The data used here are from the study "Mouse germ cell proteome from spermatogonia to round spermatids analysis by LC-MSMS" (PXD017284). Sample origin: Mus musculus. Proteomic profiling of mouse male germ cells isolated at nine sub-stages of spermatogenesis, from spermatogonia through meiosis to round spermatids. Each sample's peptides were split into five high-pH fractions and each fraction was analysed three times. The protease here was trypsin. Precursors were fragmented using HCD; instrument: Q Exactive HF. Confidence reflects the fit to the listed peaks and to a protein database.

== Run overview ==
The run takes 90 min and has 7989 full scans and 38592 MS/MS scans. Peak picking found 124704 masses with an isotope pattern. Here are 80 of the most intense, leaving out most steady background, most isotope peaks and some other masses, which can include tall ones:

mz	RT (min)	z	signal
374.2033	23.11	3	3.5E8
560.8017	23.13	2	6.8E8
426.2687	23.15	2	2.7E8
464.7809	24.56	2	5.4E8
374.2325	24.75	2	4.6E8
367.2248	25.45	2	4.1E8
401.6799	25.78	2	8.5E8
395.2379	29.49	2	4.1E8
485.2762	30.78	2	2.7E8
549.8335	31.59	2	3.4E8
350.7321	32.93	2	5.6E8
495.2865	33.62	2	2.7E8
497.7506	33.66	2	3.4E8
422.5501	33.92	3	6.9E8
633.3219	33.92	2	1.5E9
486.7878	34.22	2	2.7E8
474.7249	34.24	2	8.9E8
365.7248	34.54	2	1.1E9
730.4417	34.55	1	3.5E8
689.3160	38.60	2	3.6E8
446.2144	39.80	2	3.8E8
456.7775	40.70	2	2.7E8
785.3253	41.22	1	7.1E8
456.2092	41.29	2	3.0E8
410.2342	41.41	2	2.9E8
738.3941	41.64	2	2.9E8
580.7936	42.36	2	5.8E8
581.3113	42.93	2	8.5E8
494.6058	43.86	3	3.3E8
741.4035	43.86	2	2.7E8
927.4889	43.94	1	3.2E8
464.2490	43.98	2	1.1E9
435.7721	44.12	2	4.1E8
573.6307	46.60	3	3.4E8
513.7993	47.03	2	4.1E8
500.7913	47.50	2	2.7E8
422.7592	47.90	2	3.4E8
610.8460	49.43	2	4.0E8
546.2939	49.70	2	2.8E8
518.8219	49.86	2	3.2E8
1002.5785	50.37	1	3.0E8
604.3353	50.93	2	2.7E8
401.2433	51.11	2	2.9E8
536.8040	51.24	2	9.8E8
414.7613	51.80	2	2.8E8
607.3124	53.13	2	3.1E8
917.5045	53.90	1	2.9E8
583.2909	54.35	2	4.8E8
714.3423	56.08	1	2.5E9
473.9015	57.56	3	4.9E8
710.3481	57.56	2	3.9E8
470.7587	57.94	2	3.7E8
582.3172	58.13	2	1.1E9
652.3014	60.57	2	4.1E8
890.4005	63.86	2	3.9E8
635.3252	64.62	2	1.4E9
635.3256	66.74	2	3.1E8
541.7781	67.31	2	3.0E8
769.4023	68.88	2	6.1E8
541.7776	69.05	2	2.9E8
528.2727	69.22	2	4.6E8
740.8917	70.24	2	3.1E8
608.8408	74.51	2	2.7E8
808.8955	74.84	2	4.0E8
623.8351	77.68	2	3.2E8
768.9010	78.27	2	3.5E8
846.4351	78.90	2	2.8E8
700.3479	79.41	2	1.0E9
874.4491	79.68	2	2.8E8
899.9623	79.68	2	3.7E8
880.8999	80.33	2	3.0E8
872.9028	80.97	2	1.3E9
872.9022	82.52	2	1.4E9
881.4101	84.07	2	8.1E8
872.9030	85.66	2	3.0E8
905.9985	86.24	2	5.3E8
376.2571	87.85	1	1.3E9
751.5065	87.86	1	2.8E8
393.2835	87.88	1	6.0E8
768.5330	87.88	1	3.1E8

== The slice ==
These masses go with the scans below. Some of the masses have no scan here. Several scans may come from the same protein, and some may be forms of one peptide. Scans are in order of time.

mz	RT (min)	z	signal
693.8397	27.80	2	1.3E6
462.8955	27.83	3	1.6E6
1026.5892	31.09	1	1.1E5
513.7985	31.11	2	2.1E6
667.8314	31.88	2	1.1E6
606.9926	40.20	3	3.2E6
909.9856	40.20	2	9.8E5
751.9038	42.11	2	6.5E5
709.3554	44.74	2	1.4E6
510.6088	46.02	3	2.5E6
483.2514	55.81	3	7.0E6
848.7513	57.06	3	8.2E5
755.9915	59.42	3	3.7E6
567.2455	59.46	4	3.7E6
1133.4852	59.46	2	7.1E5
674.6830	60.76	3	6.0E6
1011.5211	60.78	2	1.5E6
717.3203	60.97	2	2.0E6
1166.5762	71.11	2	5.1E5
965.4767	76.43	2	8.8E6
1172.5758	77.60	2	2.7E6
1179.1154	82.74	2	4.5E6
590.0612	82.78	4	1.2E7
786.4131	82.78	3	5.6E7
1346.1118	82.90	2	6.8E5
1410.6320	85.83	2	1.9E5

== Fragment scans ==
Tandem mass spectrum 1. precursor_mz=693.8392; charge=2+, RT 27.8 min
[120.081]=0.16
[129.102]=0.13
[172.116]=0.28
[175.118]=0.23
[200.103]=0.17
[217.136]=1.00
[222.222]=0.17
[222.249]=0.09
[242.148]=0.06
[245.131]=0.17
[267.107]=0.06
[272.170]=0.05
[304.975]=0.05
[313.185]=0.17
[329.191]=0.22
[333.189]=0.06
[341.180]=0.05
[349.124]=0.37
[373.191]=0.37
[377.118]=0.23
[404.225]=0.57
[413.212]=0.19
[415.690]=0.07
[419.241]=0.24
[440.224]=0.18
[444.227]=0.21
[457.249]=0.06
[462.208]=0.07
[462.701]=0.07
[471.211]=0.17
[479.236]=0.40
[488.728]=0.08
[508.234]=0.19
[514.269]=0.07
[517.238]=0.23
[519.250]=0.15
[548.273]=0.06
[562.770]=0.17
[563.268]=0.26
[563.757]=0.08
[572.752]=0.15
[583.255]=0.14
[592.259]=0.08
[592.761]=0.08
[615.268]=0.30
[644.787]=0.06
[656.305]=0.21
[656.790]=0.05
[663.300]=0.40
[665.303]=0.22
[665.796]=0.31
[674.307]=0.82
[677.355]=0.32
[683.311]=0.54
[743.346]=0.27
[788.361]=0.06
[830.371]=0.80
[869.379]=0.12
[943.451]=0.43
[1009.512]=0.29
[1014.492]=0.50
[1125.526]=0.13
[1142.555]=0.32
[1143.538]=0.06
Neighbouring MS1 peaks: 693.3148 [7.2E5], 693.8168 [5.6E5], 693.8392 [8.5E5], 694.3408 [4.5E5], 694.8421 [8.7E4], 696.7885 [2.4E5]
Sequences that fit:
#1 MIQALSSHDAGTR (99%)
Fragment annotation: a2 = 217.136, y8 = 830.371, y4 = 404.225, y10 = 1014.492, y9 = 943.451, b3 = 373.191, y11 = 1142.555, y7 = 743.346, y11-NH3++ = 563.268, y1 = 175.118, b4 = 444.227, y6 = 656.305, internal-IQA = 313.185, b2 = 245.131, internal-QA = 200.103, y11-H2O++ = 562.770, y5 = 519.250, y11-NH3 = 1125.526, y8++ = 415.690, y3 = 333.189, internal-IQ = 242.148

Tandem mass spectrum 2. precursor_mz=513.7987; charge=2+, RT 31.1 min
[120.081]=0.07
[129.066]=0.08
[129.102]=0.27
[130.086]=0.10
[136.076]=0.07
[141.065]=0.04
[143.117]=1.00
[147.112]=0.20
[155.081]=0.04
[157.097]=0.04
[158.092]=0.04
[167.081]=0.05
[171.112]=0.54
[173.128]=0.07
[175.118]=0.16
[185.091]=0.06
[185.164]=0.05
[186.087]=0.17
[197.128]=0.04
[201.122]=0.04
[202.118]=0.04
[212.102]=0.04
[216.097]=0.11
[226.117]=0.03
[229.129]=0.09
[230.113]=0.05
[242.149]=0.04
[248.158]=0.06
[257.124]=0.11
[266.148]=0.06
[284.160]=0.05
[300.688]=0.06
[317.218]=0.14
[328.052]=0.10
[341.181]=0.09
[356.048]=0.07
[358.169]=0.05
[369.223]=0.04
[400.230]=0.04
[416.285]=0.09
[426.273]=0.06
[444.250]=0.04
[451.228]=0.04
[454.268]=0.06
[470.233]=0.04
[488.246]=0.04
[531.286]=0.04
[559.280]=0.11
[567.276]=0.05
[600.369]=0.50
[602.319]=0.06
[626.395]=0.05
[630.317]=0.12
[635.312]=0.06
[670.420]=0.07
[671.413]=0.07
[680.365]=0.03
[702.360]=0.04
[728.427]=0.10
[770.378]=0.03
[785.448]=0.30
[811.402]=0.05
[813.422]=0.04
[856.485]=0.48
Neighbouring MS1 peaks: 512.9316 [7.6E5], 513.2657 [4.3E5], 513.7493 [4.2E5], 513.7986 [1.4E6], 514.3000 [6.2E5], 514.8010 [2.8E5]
Sequences that fit:
#1 AVAGGAPSVGIK (99%)
Fragment annotation: a2 = 143.117, b2 = 171.112, y6 = 600.369, y10 = 856.485, y9 = 785.448, y1-H2O = 129.102, y1 = 147.112, internal-AGG = 186.087, y3 = 317.218, internal-AGGA = 257.124, y8 = 728.427, y1-NH3 = 130.086, internal-PSVG = 341.181, y4 = 416.285, internal-AG = 129.066, y6++ = 300.688, internal-PSVGI = 454.268, internal-PSV-H2O = 266.148, internal-PS = 185.091, internal-PS-H2O = 167.081, internal-PSV = 284.160, b3 = 242.149, internal-VG = 157.097, internal-GAP = 226.117

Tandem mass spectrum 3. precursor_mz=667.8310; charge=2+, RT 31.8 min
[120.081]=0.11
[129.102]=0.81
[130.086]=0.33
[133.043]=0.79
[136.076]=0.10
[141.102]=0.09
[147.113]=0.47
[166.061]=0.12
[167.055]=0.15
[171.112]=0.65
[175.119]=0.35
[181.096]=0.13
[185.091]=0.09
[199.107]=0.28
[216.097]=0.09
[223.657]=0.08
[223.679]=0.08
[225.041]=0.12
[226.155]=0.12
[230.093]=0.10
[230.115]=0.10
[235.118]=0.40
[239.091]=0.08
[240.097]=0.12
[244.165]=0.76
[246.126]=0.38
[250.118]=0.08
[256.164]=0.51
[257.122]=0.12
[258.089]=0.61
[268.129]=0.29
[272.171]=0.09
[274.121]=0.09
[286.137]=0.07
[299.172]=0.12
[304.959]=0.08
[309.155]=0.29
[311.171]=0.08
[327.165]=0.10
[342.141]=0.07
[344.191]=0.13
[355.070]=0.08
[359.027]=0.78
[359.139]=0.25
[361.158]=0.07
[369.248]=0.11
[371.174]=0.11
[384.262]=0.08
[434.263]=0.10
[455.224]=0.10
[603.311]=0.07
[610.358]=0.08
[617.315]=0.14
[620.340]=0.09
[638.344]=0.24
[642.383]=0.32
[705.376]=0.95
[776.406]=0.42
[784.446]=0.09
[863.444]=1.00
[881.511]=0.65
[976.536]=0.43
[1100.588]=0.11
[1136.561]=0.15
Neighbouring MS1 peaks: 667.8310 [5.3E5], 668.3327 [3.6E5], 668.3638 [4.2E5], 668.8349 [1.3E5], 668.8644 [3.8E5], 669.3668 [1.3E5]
Sequences that fit:
#1 TPC[Carbamidomethyl]LSAPSSSTVK (99%)
Fragment annotation: y9 = 863.444, y7 = 705.376, y1-H2O = 129.102, imm. C(cam) = 133.043, a2 = 171.112, y1 = 147.113, y10 = 976.536, y8 = 776.406, y1-NH3 = 130.086, b2 = 199.107, b3 = 359.139, y11 = 1136.561, y12++ = 617.315, b2-H2O = 181.096, y7-H2O++ = 344.191, internal-PC[Carbamidomethyl]L = 371.174, y4 = 434.263
Another precursor seems to contribute: PTQQPAAPTSLPK/2 at m/z 668.37, with y2 = 244.165, b3 = 327.165, b4 = 455.224, y6 = 642.383, y9 = 881.511

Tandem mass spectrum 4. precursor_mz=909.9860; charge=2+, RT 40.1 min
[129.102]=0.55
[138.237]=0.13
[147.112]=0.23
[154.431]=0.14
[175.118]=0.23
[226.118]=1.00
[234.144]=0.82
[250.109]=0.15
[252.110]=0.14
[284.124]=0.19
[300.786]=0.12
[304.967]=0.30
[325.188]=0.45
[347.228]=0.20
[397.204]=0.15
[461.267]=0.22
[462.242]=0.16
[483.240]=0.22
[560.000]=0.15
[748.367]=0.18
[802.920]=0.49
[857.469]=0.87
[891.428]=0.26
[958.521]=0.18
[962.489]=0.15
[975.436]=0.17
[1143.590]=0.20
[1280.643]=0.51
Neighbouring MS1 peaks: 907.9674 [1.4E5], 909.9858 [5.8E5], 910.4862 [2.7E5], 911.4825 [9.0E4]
Sequences that fit:
#1 LTPQVHNATPGELNISK (99%)
Fragment annotation: internal-PQ = 226.118, y8 = 857.469, y2 = 234.144, y1-H2O = 129.102, y12 = 1280.643, y15++ = 802.920, internal-PQV = 325.188, y1 = 147.112, y4 = 461.267, y11 = 1143.590, y3 = 347.228, internal-PGE = 284.124, y9 = 958.521, internal-PQVH = 462.242, b9 = 962.489, internal-PGEL = 397.204, internal-HN = 252.110

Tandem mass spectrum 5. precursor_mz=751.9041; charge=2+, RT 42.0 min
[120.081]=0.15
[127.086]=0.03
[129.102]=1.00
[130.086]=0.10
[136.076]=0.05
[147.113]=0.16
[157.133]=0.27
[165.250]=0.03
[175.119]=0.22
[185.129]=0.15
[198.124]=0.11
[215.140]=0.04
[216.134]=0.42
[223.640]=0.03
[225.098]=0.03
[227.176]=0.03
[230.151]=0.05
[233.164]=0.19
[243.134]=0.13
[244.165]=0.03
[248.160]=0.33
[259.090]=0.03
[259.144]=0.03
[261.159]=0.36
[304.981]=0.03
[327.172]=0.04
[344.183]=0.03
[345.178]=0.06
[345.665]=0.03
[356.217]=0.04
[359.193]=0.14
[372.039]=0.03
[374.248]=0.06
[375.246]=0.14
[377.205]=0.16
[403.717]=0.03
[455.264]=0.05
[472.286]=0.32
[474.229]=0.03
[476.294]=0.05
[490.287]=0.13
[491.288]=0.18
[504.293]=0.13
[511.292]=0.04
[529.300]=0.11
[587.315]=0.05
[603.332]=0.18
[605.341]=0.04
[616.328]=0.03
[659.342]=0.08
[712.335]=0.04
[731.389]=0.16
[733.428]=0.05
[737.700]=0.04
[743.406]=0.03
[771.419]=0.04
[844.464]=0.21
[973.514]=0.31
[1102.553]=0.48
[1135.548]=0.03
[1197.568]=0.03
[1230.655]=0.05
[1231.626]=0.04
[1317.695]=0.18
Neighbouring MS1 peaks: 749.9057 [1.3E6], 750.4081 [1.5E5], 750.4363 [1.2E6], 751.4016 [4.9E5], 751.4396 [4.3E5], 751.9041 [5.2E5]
Sequences that fit: no confident match

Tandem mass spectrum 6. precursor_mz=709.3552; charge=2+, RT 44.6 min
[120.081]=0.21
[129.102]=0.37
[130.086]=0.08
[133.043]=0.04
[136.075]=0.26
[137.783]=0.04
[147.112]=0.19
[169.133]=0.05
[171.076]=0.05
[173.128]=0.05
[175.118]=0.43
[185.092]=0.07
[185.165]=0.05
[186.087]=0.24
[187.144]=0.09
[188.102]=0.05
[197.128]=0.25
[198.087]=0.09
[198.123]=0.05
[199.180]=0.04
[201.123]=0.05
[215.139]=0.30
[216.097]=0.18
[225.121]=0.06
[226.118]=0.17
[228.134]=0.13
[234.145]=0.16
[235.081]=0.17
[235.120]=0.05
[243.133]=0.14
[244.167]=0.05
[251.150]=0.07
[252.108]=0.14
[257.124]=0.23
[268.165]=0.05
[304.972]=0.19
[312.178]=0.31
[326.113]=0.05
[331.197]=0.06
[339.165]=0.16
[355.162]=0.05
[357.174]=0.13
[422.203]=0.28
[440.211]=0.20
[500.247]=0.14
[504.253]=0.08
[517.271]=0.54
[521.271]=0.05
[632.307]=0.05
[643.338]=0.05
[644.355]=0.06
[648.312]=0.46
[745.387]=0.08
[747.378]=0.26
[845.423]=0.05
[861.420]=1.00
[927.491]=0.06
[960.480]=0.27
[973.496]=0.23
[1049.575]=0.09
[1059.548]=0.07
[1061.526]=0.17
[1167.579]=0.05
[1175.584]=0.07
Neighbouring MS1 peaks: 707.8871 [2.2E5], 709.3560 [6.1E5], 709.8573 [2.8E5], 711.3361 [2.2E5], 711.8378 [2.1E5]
Sequences that fit:
#1 ELNTVNVMPSASR (99%)
Fragment annotation: y8 = 861.420, y5 = 517.271, y6 = 648.312, y1 = 175.118, a2 = 215.139, y8-H2O++ = 422.203, y9 = 960.480, y7 = 747.378, b4-H2O = 440.211, internal-NT = 216.097, y10 = 1061.526, b3-H2O = 339.165, b2 = 243.133, y5-NH3 = 500.247, b3 = 357.174, internal-LN = 228.134, internal-NT-H2O = 198.087, y11 = 1175.584, internal-PS = 185.092, b2-H2O = 225.121, internal-TV = 201.123, internal-TV-CO = 173.128, internal-NT-CO = 188.102

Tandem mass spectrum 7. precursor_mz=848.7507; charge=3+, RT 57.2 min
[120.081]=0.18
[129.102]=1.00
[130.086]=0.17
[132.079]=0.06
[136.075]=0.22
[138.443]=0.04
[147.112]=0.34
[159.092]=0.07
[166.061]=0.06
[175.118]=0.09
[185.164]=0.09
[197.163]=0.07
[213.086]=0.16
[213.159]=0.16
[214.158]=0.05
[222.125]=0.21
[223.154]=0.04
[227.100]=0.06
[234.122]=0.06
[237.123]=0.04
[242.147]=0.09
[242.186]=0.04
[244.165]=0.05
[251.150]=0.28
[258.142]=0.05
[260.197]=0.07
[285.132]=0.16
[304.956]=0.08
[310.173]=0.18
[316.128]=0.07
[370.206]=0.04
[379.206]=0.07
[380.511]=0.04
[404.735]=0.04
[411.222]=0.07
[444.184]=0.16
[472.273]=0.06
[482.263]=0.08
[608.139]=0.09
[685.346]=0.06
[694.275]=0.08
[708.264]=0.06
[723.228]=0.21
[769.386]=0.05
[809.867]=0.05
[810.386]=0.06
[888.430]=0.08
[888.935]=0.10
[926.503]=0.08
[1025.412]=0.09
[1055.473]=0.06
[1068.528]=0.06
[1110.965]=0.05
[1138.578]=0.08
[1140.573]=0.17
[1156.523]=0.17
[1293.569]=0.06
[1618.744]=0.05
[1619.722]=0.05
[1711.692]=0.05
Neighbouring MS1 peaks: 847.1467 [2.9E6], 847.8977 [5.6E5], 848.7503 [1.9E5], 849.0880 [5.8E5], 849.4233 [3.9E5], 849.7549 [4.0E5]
Sequences that fit:
#1 KIWEQIQPDLHTNAEC[Carbamidomethyl]VATYK (99%)
Fragment annotation: y1-H2O = 129.102, y1 = 147.112, imm. Y = 136.075, y2 = 310.173, y1-NH3 = 130.086, y10 = 1156.523, internal-WEQ = 444.184, b9 = 1138.578, b7 = 926.503, y4 = 482.263, y3 = 411.222, imm. W = 159.092, y11 = 1293.569, y9 = 1055.473, y14 = 1618.744, y14++ = 809.867, internal-QIQ = 370.206, b2 = 242.186

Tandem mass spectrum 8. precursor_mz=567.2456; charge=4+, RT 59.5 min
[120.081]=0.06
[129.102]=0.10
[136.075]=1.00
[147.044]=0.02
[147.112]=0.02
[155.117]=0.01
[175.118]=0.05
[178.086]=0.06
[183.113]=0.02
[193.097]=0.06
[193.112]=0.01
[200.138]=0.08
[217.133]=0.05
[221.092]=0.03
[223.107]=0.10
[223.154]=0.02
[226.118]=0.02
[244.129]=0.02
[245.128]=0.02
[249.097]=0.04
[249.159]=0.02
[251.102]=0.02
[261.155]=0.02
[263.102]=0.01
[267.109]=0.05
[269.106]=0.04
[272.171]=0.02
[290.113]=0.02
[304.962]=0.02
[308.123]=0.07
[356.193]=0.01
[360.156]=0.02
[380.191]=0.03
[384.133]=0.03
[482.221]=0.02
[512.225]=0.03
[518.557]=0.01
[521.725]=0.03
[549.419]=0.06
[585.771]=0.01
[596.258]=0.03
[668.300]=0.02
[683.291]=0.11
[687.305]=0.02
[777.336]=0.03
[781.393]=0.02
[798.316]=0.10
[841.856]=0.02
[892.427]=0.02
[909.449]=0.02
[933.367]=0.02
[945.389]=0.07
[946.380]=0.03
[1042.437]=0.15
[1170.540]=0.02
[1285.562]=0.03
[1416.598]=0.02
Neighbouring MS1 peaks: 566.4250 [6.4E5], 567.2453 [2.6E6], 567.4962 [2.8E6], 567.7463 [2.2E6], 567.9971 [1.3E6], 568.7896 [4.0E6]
Sequences that fit:
#1 YSGYLEHMDKPFDSNC[Carbamidomethyl]FR (99%)
Fragment annotation: imm. Y = 136.075, y8 = 1042.437, y5 = 683.291, a2 = 223.107, y6 = 798.316, b3 = 308.123, y7 = 945.389, imm. F = 120.081, internal-GY-CO = 193.097, internal-PF-CO = 217.133, internal-EH = 267.109, y1 = 175.118, internal-HM = 269.106, internal-EH-H2O = 249.097, y4 = 596.258, internal-HMD = 384.133, y10 = 1285.562, internal-LEH = 380.191, internal-GY = 221.092, y12++ = 777.336, y8++ = 521.725, internal-HMDK = 512.225, b2 = 251.102, y9 = 1170.540, internal-PF = 245.128, y3 = 482.221, y11 = 1416.598, internal-DK = 244.129, y13++ = 841.856, internal-PFD = 360.156, b3-H2O = 290.113, internal-FD = 263.102, y12+++ = 518.557, y9++ = 585.771

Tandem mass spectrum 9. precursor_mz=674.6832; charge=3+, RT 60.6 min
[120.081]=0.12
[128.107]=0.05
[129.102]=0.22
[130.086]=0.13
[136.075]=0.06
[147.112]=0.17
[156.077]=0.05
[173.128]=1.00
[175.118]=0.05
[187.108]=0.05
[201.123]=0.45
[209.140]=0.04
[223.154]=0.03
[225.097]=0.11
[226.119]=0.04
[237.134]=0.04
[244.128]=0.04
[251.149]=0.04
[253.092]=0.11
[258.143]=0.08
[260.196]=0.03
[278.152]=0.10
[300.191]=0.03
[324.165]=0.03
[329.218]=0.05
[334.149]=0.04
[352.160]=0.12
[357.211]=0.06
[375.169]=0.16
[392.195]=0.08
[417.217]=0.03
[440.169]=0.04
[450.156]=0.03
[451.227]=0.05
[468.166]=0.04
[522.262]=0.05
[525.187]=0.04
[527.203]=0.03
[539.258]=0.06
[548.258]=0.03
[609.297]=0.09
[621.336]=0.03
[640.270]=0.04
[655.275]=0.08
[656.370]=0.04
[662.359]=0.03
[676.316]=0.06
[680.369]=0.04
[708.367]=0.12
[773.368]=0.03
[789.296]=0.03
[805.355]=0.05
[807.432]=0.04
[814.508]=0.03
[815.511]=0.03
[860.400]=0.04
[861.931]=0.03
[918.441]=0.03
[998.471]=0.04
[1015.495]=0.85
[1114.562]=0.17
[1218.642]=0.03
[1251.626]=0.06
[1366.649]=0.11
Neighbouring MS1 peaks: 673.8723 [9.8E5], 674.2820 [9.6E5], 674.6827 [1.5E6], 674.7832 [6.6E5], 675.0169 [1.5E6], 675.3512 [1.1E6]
Sequences that fit:
#1 TVVSGLVN[Deamidated]HVPLEQMQNR (98%)
Fragment annotation: a2 = 173.128, y8 = 1015.495, b2 = 201.123, y9 = 1114.562, internal-VN[Deamidated]H = 352.160, y11 = 1366.649, internal-N[Deamidated]H-CO = 225.097, internal-N[Deamidated]H = 253.092, internal-SGL = 258.143, y5 = 676.316, internal-VSGL = 357.211, y10 = 1251.626, y1 = 175.118, y6 = 805.355, internal-VN[Deamidated]HV = 451.227, internal-VS = 187.108, internal-VSG = 244.128, internal-VSG-H2O = 226.119, y8-NH3 = 998.471, internal-HV-CO = 209.140, internal-HV = 237.134, b3 = 300.191, y7 = 918.441, y3 = 417.217, y4 = 548.258, y15++ = 861.931

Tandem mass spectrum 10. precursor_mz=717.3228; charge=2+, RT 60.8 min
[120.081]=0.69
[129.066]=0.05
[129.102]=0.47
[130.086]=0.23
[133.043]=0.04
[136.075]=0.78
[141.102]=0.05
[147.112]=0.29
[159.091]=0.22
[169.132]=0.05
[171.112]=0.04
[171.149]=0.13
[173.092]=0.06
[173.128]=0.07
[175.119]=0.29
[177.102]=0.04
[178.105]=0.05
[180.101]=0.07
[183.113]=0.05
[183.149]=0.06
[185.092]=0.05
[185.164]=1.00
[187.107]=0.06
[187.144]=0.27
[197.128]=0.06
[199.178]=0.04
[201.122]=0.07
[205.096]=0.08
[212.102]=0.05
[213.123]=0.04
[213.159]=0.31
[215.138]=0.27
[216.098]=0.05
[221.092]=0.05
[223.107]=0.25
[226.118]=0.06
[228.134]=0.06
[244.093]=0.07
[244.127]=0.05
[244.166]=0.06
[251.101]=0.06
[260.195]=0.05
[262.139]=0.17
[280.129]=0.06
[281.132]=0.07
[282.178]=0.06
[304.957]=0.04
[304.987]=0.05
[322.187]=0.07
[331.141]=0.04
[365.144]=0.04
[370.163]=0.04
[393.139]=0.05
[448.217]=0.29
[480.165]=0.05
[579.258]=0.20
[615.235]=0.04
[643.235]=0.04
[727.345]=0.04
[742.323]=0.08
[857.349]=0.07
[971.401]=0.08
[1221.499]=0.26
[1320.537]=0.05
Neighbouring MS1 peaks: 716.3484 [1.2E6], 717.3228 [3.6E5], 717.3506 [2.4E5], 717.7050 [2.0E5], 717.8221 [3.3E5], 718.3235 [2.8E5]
Sequences that fit:
#1 IVSYNDYMWDK (99%)
Fragment annotation: a2 = 185.164, imm. Y = 136.075, y1-H2O = 129.102, b2 = 213.159, y1 = 147.112, y3 = 448.217, y9 = 1221.499, internal-SY-CO = 223.107, y1-NH3 = 130.086, imm. W = 159.091, y4 = 579.258, y2 = 262.139, y7 = 971.401, y5 = 742.323, y6 = 857.349, internal-SY = 251.101, internal-VS = 187.107, b3-H2O = 282.178, internal-YND = 393.139, y10 = 1320.537, y2-H2O = 244.127, internal-SYN = 365.144

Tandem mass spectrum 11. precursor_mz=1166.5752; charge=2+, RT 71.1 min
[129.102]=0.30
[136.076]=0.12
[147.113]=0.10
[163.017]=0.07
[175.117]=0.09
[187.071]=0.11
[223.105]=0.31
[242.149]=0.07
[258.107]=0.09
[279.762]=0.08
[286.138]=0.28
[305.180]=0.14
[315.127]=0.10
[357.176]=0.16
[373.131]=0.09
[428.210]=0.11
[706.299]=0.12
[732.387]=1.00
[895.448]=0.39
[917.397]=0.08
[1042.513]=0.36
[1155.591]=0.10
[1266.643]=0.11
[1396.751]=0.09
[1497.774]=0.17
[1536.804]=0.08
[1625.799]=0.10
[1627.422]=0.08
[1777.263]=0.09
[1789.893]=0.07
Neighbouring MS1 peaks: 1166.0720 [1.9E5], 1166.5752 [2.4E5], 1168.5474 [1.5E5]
Sequences that fit:
#1 GIDAADYQTIQIFYPSKDGTK as its M+1 isotope (99%)
Fragment annotation: y7 = 732.387, y8 = 895.448, y9 = 1042.513, y1-H2O = 129.102, b3 = 286.138, y13 = 1497.774, b4 = 357.176, y3 = 305.180, imm. Y = 136.076, b7 = 706.299, y11-NH3 = 1266.643, internal-DA = 187.071, b5 = 428.210, y10 = 1155.591, y1 = 147.113, y12 = 1396.751, internal-DAA = 258.107, internal-DAAD = 373.131, b9-H2O = 917.397, internal-IQ = 242.149

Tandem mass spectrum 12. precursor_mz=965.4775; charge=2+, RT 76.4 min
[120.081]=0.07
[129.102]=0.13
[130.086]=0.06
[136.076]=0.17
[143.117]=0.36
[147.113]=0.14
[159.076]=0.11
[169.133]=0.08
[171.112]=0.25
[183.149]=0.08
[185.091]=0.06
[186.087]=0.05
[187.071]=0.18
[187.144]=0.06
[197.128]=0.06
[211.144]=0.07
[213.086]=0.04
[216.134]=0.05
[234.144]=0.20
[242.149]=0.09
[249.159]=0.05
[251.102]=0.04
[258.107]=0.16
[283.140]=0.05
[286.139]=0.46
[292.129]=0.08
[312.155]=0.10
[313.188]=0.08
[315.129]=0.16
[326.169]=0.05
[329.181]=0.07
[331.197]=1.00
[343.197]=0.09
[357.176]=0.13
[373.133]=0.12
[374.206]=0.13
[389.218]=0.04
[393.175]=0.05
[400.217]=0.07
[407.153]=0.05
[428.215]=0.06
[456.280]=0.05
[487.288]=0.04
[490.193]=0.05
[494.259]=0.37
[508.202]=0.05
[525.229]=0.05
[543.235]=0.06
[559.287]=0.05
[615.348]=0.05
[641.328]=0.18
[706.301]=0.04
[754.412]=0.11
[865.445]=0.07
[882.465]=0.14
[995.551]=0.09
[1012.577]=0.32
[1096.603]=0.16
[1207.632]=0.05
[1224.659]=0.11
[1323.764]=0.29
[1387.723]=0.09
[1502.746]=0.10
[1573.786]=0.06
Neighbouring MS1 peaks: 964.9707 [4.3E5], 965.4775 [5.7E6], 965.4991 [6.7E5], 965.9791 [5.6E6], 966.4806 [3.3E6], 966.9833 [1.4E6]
Sequences that fit:
#1 GIDAADYQTIQIFYPSK (99%)
Fragment annotation: y3 = 331.197, b3 = 286.139, y4 = 494.259, a2 = 143.117, b2 = 171.112, y2 = 234.144, internal-DA = 187.071, y5 = 641.328, imm. Y = 136.076, internal-DAA = 258.107, y9 = 1096.603, y7 = 882.465, y1 = 147.113, y1-H2O = 129.102, b4 = 357.176, internal-DAAD = 373.133, internal-DA-CO = 159.076, y6 = 754.412, y10 = 1224.659, y12 = 1502.746, internal-IQ = 242.149, y11 = 1387.723, y8 = 995.551, internal-QTI = 343.197, internal-YQ = 292.129, y3-H2O = 313.188, imm. F = 120.081, a4 = 329.181, a5 = 400.217, y7-NH3 = 865.445, b5 = 428.215, y1-NH3 = 130.086, internal-PS = 185.091, y13 = 1573.786, b6 = 543.235, y2-H2O = 216.134, internal-DYQT = 508.202, internal-YQT = 393.175, y10-NH3 = 1207.632, internal-TIQI = 456.280, internal-DYQ = 407.153, b6-H2O = 525.229, internal-QIF = 389.218, b7 = 706.301

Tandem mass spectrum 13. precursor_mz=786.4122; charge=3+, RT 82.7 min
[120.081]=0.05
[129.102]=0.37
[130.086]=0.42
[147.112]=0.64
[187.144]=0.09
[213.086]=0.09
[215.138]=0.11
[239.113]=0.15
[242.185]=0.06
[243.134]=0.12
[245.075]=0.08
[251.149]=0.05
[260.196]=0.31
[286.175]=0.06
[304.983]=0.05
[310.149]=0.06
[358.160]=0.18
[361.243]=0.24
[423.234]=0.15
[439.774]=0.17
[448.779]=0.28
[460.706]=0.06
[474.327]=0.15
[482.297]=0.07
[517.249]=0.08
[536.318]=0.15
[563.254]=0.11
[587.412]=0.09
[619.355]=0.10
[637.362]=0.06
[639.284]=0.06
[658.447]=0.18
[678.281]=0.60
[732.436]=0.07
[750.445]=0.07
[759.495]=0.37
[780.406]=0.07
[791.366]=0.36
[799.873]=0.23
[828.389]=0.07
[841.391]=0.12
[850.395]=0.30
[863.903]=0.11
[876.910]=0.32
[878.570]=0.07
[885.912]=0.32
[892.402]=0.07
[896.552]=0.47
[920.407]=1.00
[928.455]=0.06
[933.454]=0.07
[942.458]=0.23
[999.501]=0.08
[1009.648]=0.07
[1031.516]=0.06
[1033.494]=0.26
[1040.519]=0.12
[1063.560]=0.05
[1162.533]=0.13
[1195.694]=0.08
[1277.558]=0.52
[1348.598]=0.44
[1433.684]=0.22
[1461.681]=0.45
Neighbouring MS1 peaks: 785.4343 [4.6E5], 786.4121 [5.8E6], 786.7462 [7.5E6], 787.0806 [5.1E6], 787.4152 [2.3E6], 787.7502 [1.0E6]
Sequences that fit:
#1 RYNEDLELEDAIHTAILTLK (99%)
Fragment annotation: b7 = 920.407, y1 = 147.112, b5 = 678.281, b10 = 1277.558, y8 = 896.552, b12 = 1461.681, b11 = 1348.598, y1-NH3 = 130.086, y7 = 759.495, y1-H2O = 129.102, b6 = 791.366, b15++ = 885.912, b15-H2O++ = 876.910, y2 = 260.196, b14++ = 850.395, y8++ = 448.779, b8 = 1033.494, y3 = 361.243, b16++ = 942.458, b13++ = 799.873, a12 = 1433.684, internal-EDL = 358.160, y6 = 658.447, y8-H2O++ = 439.774, y4 = 474.327, internal-HT = 239.113, internal-AIHT = 423.234, b9 = 1162.533, b14-H2O++ = 841.391, b18-H2O++ = 1040.519, internal-LE = 243.134, internal-LT = 215.138, b4 = 563.254, internal-LT-CO = 187.144, y5 = 587.412, y11 = 1195.694, b8++ = 517.249, internal-ED = 245.075, b16-H2O++ = 933.454, precursor-H2O+++ = 780.406, internal-TAI = 286.175, y2-H2O = 242.185, b10++ = 639.284, b7++ = 460.706, internal-HTA = 310.149, internal-IH = 251.149

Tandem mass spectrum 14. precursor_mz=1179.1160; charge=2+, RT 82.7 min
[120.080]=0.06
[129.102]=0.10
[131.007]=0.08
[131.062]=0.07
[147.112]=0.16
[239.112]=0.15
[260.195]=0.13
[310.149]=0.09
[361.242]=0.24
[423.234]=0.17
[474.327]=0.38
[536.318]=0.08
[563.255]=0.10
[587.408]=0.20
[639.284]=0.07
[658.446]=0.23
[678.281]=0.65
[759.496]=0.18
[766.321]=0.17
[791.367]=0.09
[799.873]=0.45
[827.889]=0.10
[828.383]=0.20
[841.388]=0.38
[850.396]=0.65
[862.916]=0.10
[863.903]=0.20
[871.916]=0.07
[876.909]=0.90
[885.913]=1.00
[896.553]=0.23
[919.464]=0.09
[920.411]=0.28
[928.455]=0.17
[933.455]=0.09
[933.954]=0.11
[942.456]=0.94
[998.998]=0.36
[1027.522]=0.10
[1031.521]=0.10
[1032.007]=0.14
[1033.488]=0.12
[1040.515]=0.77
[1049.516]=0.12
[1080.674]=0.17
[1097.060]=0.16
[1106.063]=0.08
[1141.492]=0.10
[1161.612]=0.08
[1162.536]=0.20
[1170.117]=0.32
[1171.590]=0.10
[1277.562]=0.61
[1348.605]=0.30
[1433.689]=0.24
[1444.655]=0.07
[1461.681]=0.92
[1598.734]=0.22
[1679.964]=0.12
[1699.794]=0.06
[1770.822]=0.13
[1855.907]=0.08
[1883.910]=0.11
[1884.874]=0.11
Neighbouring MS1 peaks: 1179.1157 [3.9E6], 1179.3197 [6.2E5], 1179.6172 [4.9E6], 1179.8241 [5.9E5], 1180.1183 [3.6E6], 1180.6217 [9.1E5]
The same neutral mass as scan 13, at another charge and at about the same time. Shared peaks include scan 13's y1, y2, y3, y4, y5, y6, y7 and y8.
Sequences that fit:
#1 RYNEDLELEDAIHTAILTLK (99%)
Fragment annotation: b15++ = 885.913, b16++ = 942.456, b12 = 1461.681, b15-H2O++ = 876.909, b18-H2O++ = 1040.515, b5 = 678.281, b14++ = 850.396, b10 = 1277.562, b13++ = 799.873, y4 = 474.327, b14-H2O++ = 841.388, b17++ = 998.998, precursor-H2O++ = 1170.117, b11 = 1348.605, b7 = 920.411, y3 = 361.242, a12 = 1433.689, y6 = 658.446, y8 = 896.553, b13 = 1598.734, y5 = 587.408, b9 = 1162.536, y7 = 759.496, y10 = 1080.674, internal-AIHT = 423.234, y1 = 147.112, b19-H2O++ = 1097.060, internal-HT = 239.112, b15 = 1770.822, y2 = 260.195, b18++ = 1049.516, b8 = 1033.488, y15 = 1679.964, b16 = 1883.910, b16-NH3++ = 933.954, y1-H2O = 129.102, b4 = 563.255, internal-HTA = 310.149, b6 = 791.367, b16-H2O++ = 933.455, b19++ = 1106.063, a16 = 1855.907, b10++ = 639.284, b12-NH3 = 1444.655, b14 = 1699.794

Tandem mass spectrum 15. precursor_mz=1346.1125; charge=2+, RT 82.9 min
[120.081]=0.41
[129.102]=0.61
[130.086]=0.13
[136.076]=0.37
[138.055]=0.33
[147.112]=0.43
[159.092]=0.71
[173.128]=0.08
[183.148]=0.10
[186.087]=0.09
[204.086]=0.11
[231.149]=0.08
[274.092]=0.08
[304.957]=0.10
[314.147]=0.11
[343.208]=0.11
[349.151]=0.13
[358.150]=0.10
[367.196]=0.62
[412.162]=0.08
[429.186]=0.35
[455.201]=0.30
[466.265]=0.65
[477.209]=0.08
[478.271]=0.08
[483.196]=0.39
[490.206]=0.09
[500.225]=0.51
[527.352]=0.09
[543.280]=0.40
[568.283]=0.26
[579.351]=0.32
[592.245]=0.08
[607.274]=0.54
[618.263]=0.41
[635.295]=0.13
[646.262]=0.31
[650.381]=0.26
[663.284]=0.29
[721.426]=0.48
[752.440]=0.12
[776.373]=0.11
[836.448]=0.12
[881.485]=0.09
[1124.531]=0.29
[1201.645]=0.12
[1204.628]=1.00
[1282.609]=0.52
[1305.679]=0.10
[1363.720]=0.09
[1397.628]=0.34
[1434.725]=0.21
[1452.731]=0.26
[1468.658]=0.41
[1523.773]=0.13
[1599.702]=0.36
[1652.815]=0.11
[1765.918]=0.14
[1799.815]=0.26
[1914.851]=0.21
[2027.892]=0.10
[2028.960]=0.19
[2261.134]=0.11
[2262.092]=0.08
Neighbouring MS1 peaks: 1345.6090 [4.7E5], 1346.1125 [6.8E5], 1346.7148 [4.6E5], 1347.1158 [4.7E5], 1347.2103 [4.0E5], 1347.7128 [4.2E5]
Sequences that fit:
#1 AGWNAYIDSLMADGTC[Carbamidomethyl]QDAAIVGYK as its M+1 isotope (99%)
Fragment annotation: imm. W = 159.092, y4 = 466.265, y3 = 367.196, y1-H2O = 129.102, y12 = 1282.609, b5 = 500.225, y7 = 721.426, y1 = 147.112, y14 = 1468.658, b5-NH3 = 483.196, imm. Y = 136.076, y15 = 1599.702, b4 = 429.186, y13 = 1397.628, y5 = 579.351, b6-NH3 = 646.262, y10 = 1124.531, b6 = 663.284, y6 = 650.381, y17 = 1799.815, y18 = 1914.851, internal-NAY = 349.151, y1-NH3 = 130.086, y8 = 836.448, b7 = 776.373, internal-GWN = 358.150, internal-NA = 186.087, b4-NH3 = 412.162

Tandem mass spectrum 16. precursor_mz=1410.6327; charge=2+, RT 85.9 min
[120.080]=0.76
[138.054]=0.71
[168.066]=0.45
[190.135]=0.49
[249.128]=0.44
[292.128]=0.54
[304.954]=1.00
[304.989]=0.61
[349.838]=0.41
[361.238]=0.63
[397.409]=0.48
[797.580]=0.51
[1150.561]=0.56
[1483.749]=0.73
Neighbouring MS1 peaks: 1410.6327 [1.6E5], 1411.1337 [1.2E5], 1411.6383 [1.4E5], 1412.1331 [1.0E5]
Sequences that fit:
#1 GYAFSEDGEYFAYGLSASGSDWVTIK (60%)
Fragment annotation: imm. F = 120.080, y14 = 1483.749, y3 = 361.238, y11 = 1150.561, b3 = 292.128

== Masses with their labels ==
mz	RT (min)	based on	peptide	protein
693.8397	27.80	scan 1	MIQALSSHDAGTR	Cul7
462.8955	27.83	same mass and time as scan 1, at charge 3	MIQALSSHDAGTR	Cul7
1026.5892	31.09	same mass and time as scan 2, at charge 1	AVAGGAPSVGIK	Psma2
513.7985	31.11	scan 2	AVAGGAPSVGIK	Psma2
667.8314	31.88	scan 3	TPC[Carbamidomethyl]LSAPSSSTVK	Kmt2a
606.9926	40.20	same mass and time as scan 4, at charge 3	LTPQVHNATPGELNISK	Kmt2a
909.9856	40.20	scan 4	LTPQVHNATPGELNISK	Kmt2a
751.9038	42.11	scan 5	unassigned	-
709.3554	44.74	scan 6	ELNTVNVMPSASR	Cul7 (or a close relative)
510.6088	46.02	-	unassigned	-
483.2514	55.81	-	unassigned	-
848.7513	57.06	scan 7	KIWEQIQPDLHTNAEC[Carbamidomethyl]VATYK	Aimp1
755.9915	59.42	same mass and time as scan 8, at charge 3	YSGYLEHMDKPFDSNC[Carbamidomethyl]FR	Fkbp6
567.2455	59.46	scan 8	YSGYLEHMDKPFDSNC[Carbamidomethyl]FR	Fkbp6
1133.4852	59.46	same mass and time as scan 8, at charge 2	YSGYLEHMDKPFDSNC[Carbamidomethyl]FR	Fkbp6
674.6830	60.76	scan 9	TVVSGLVN[Deamidated]HVPLEQMQNR	Aimp1
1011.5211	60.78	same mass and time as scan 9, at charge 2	TVVSGLVN[Deamidated]HVPLEQMQNR	Aimp1
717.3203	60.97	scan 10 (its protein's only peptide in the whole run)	IVSYNDYMWDK	Cfap418 (rests on one peptide)
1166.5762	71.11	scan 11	GIDAADYQTIQIFYPSKDGTK as its M+1 isotope	Prep
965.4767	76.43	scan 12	GIDAADYQTIQIFYPSK	Prep
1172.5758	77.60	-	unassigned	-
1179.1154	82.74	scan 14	RYNEDLELEDAIHTAILTLK	Psma2
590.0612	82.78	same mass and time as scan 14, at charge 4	RYNEDLELEDAIHTAILTLK	Psma2
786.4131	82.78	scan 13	RYNEDLELEDAIHTAILTLK	Psma2
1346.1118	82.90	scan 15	AGWNAYIDSLMADGTC[Carbamidomethyl]QDAAIVGYK as its M+1 isotope	Pfn1
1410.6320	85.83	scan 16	GYAFSEDGEYFAYGLSASGSDWVTIK (uncertain)	Prep, if the peptide is right

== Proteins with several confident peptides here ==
- Scans 1 and 6: 2 peptides of Cullin-7 (Cul7, Q8VE73). These scans cover residues 182-194 and 898-910 of its 1689 residues. 1 of the peptides could also come from a close relative.
- Scans 2, 13 and 14: 2 peptides of Proteasome subunit alpha type-2 (Psma2, P49722). These scans cover residues 28-39 and 177-196 of its 234 residues.
- Scans 3 and 4: 2 peptides of Histone-lysine N-methyltransferase 2A (Kmt2a, P55200). These scans cover residues 985-997 and 2329-2345 of its 3966 residues.
- Scans 7 and 9: 2 peptides of Aminoacyl tRNA synthase complex-interacting multifunctional protein 1 (Aimp1, P31230). These scans cover residues 186-203 and 267-287 of its 310 residues.
- Scans 11 and 12: 2 peptides of Prolyl endopeptidase (Prep, Q9QUR6). These scans cover residues 429-449 of its 710 residues. Scan 16 may belong here too.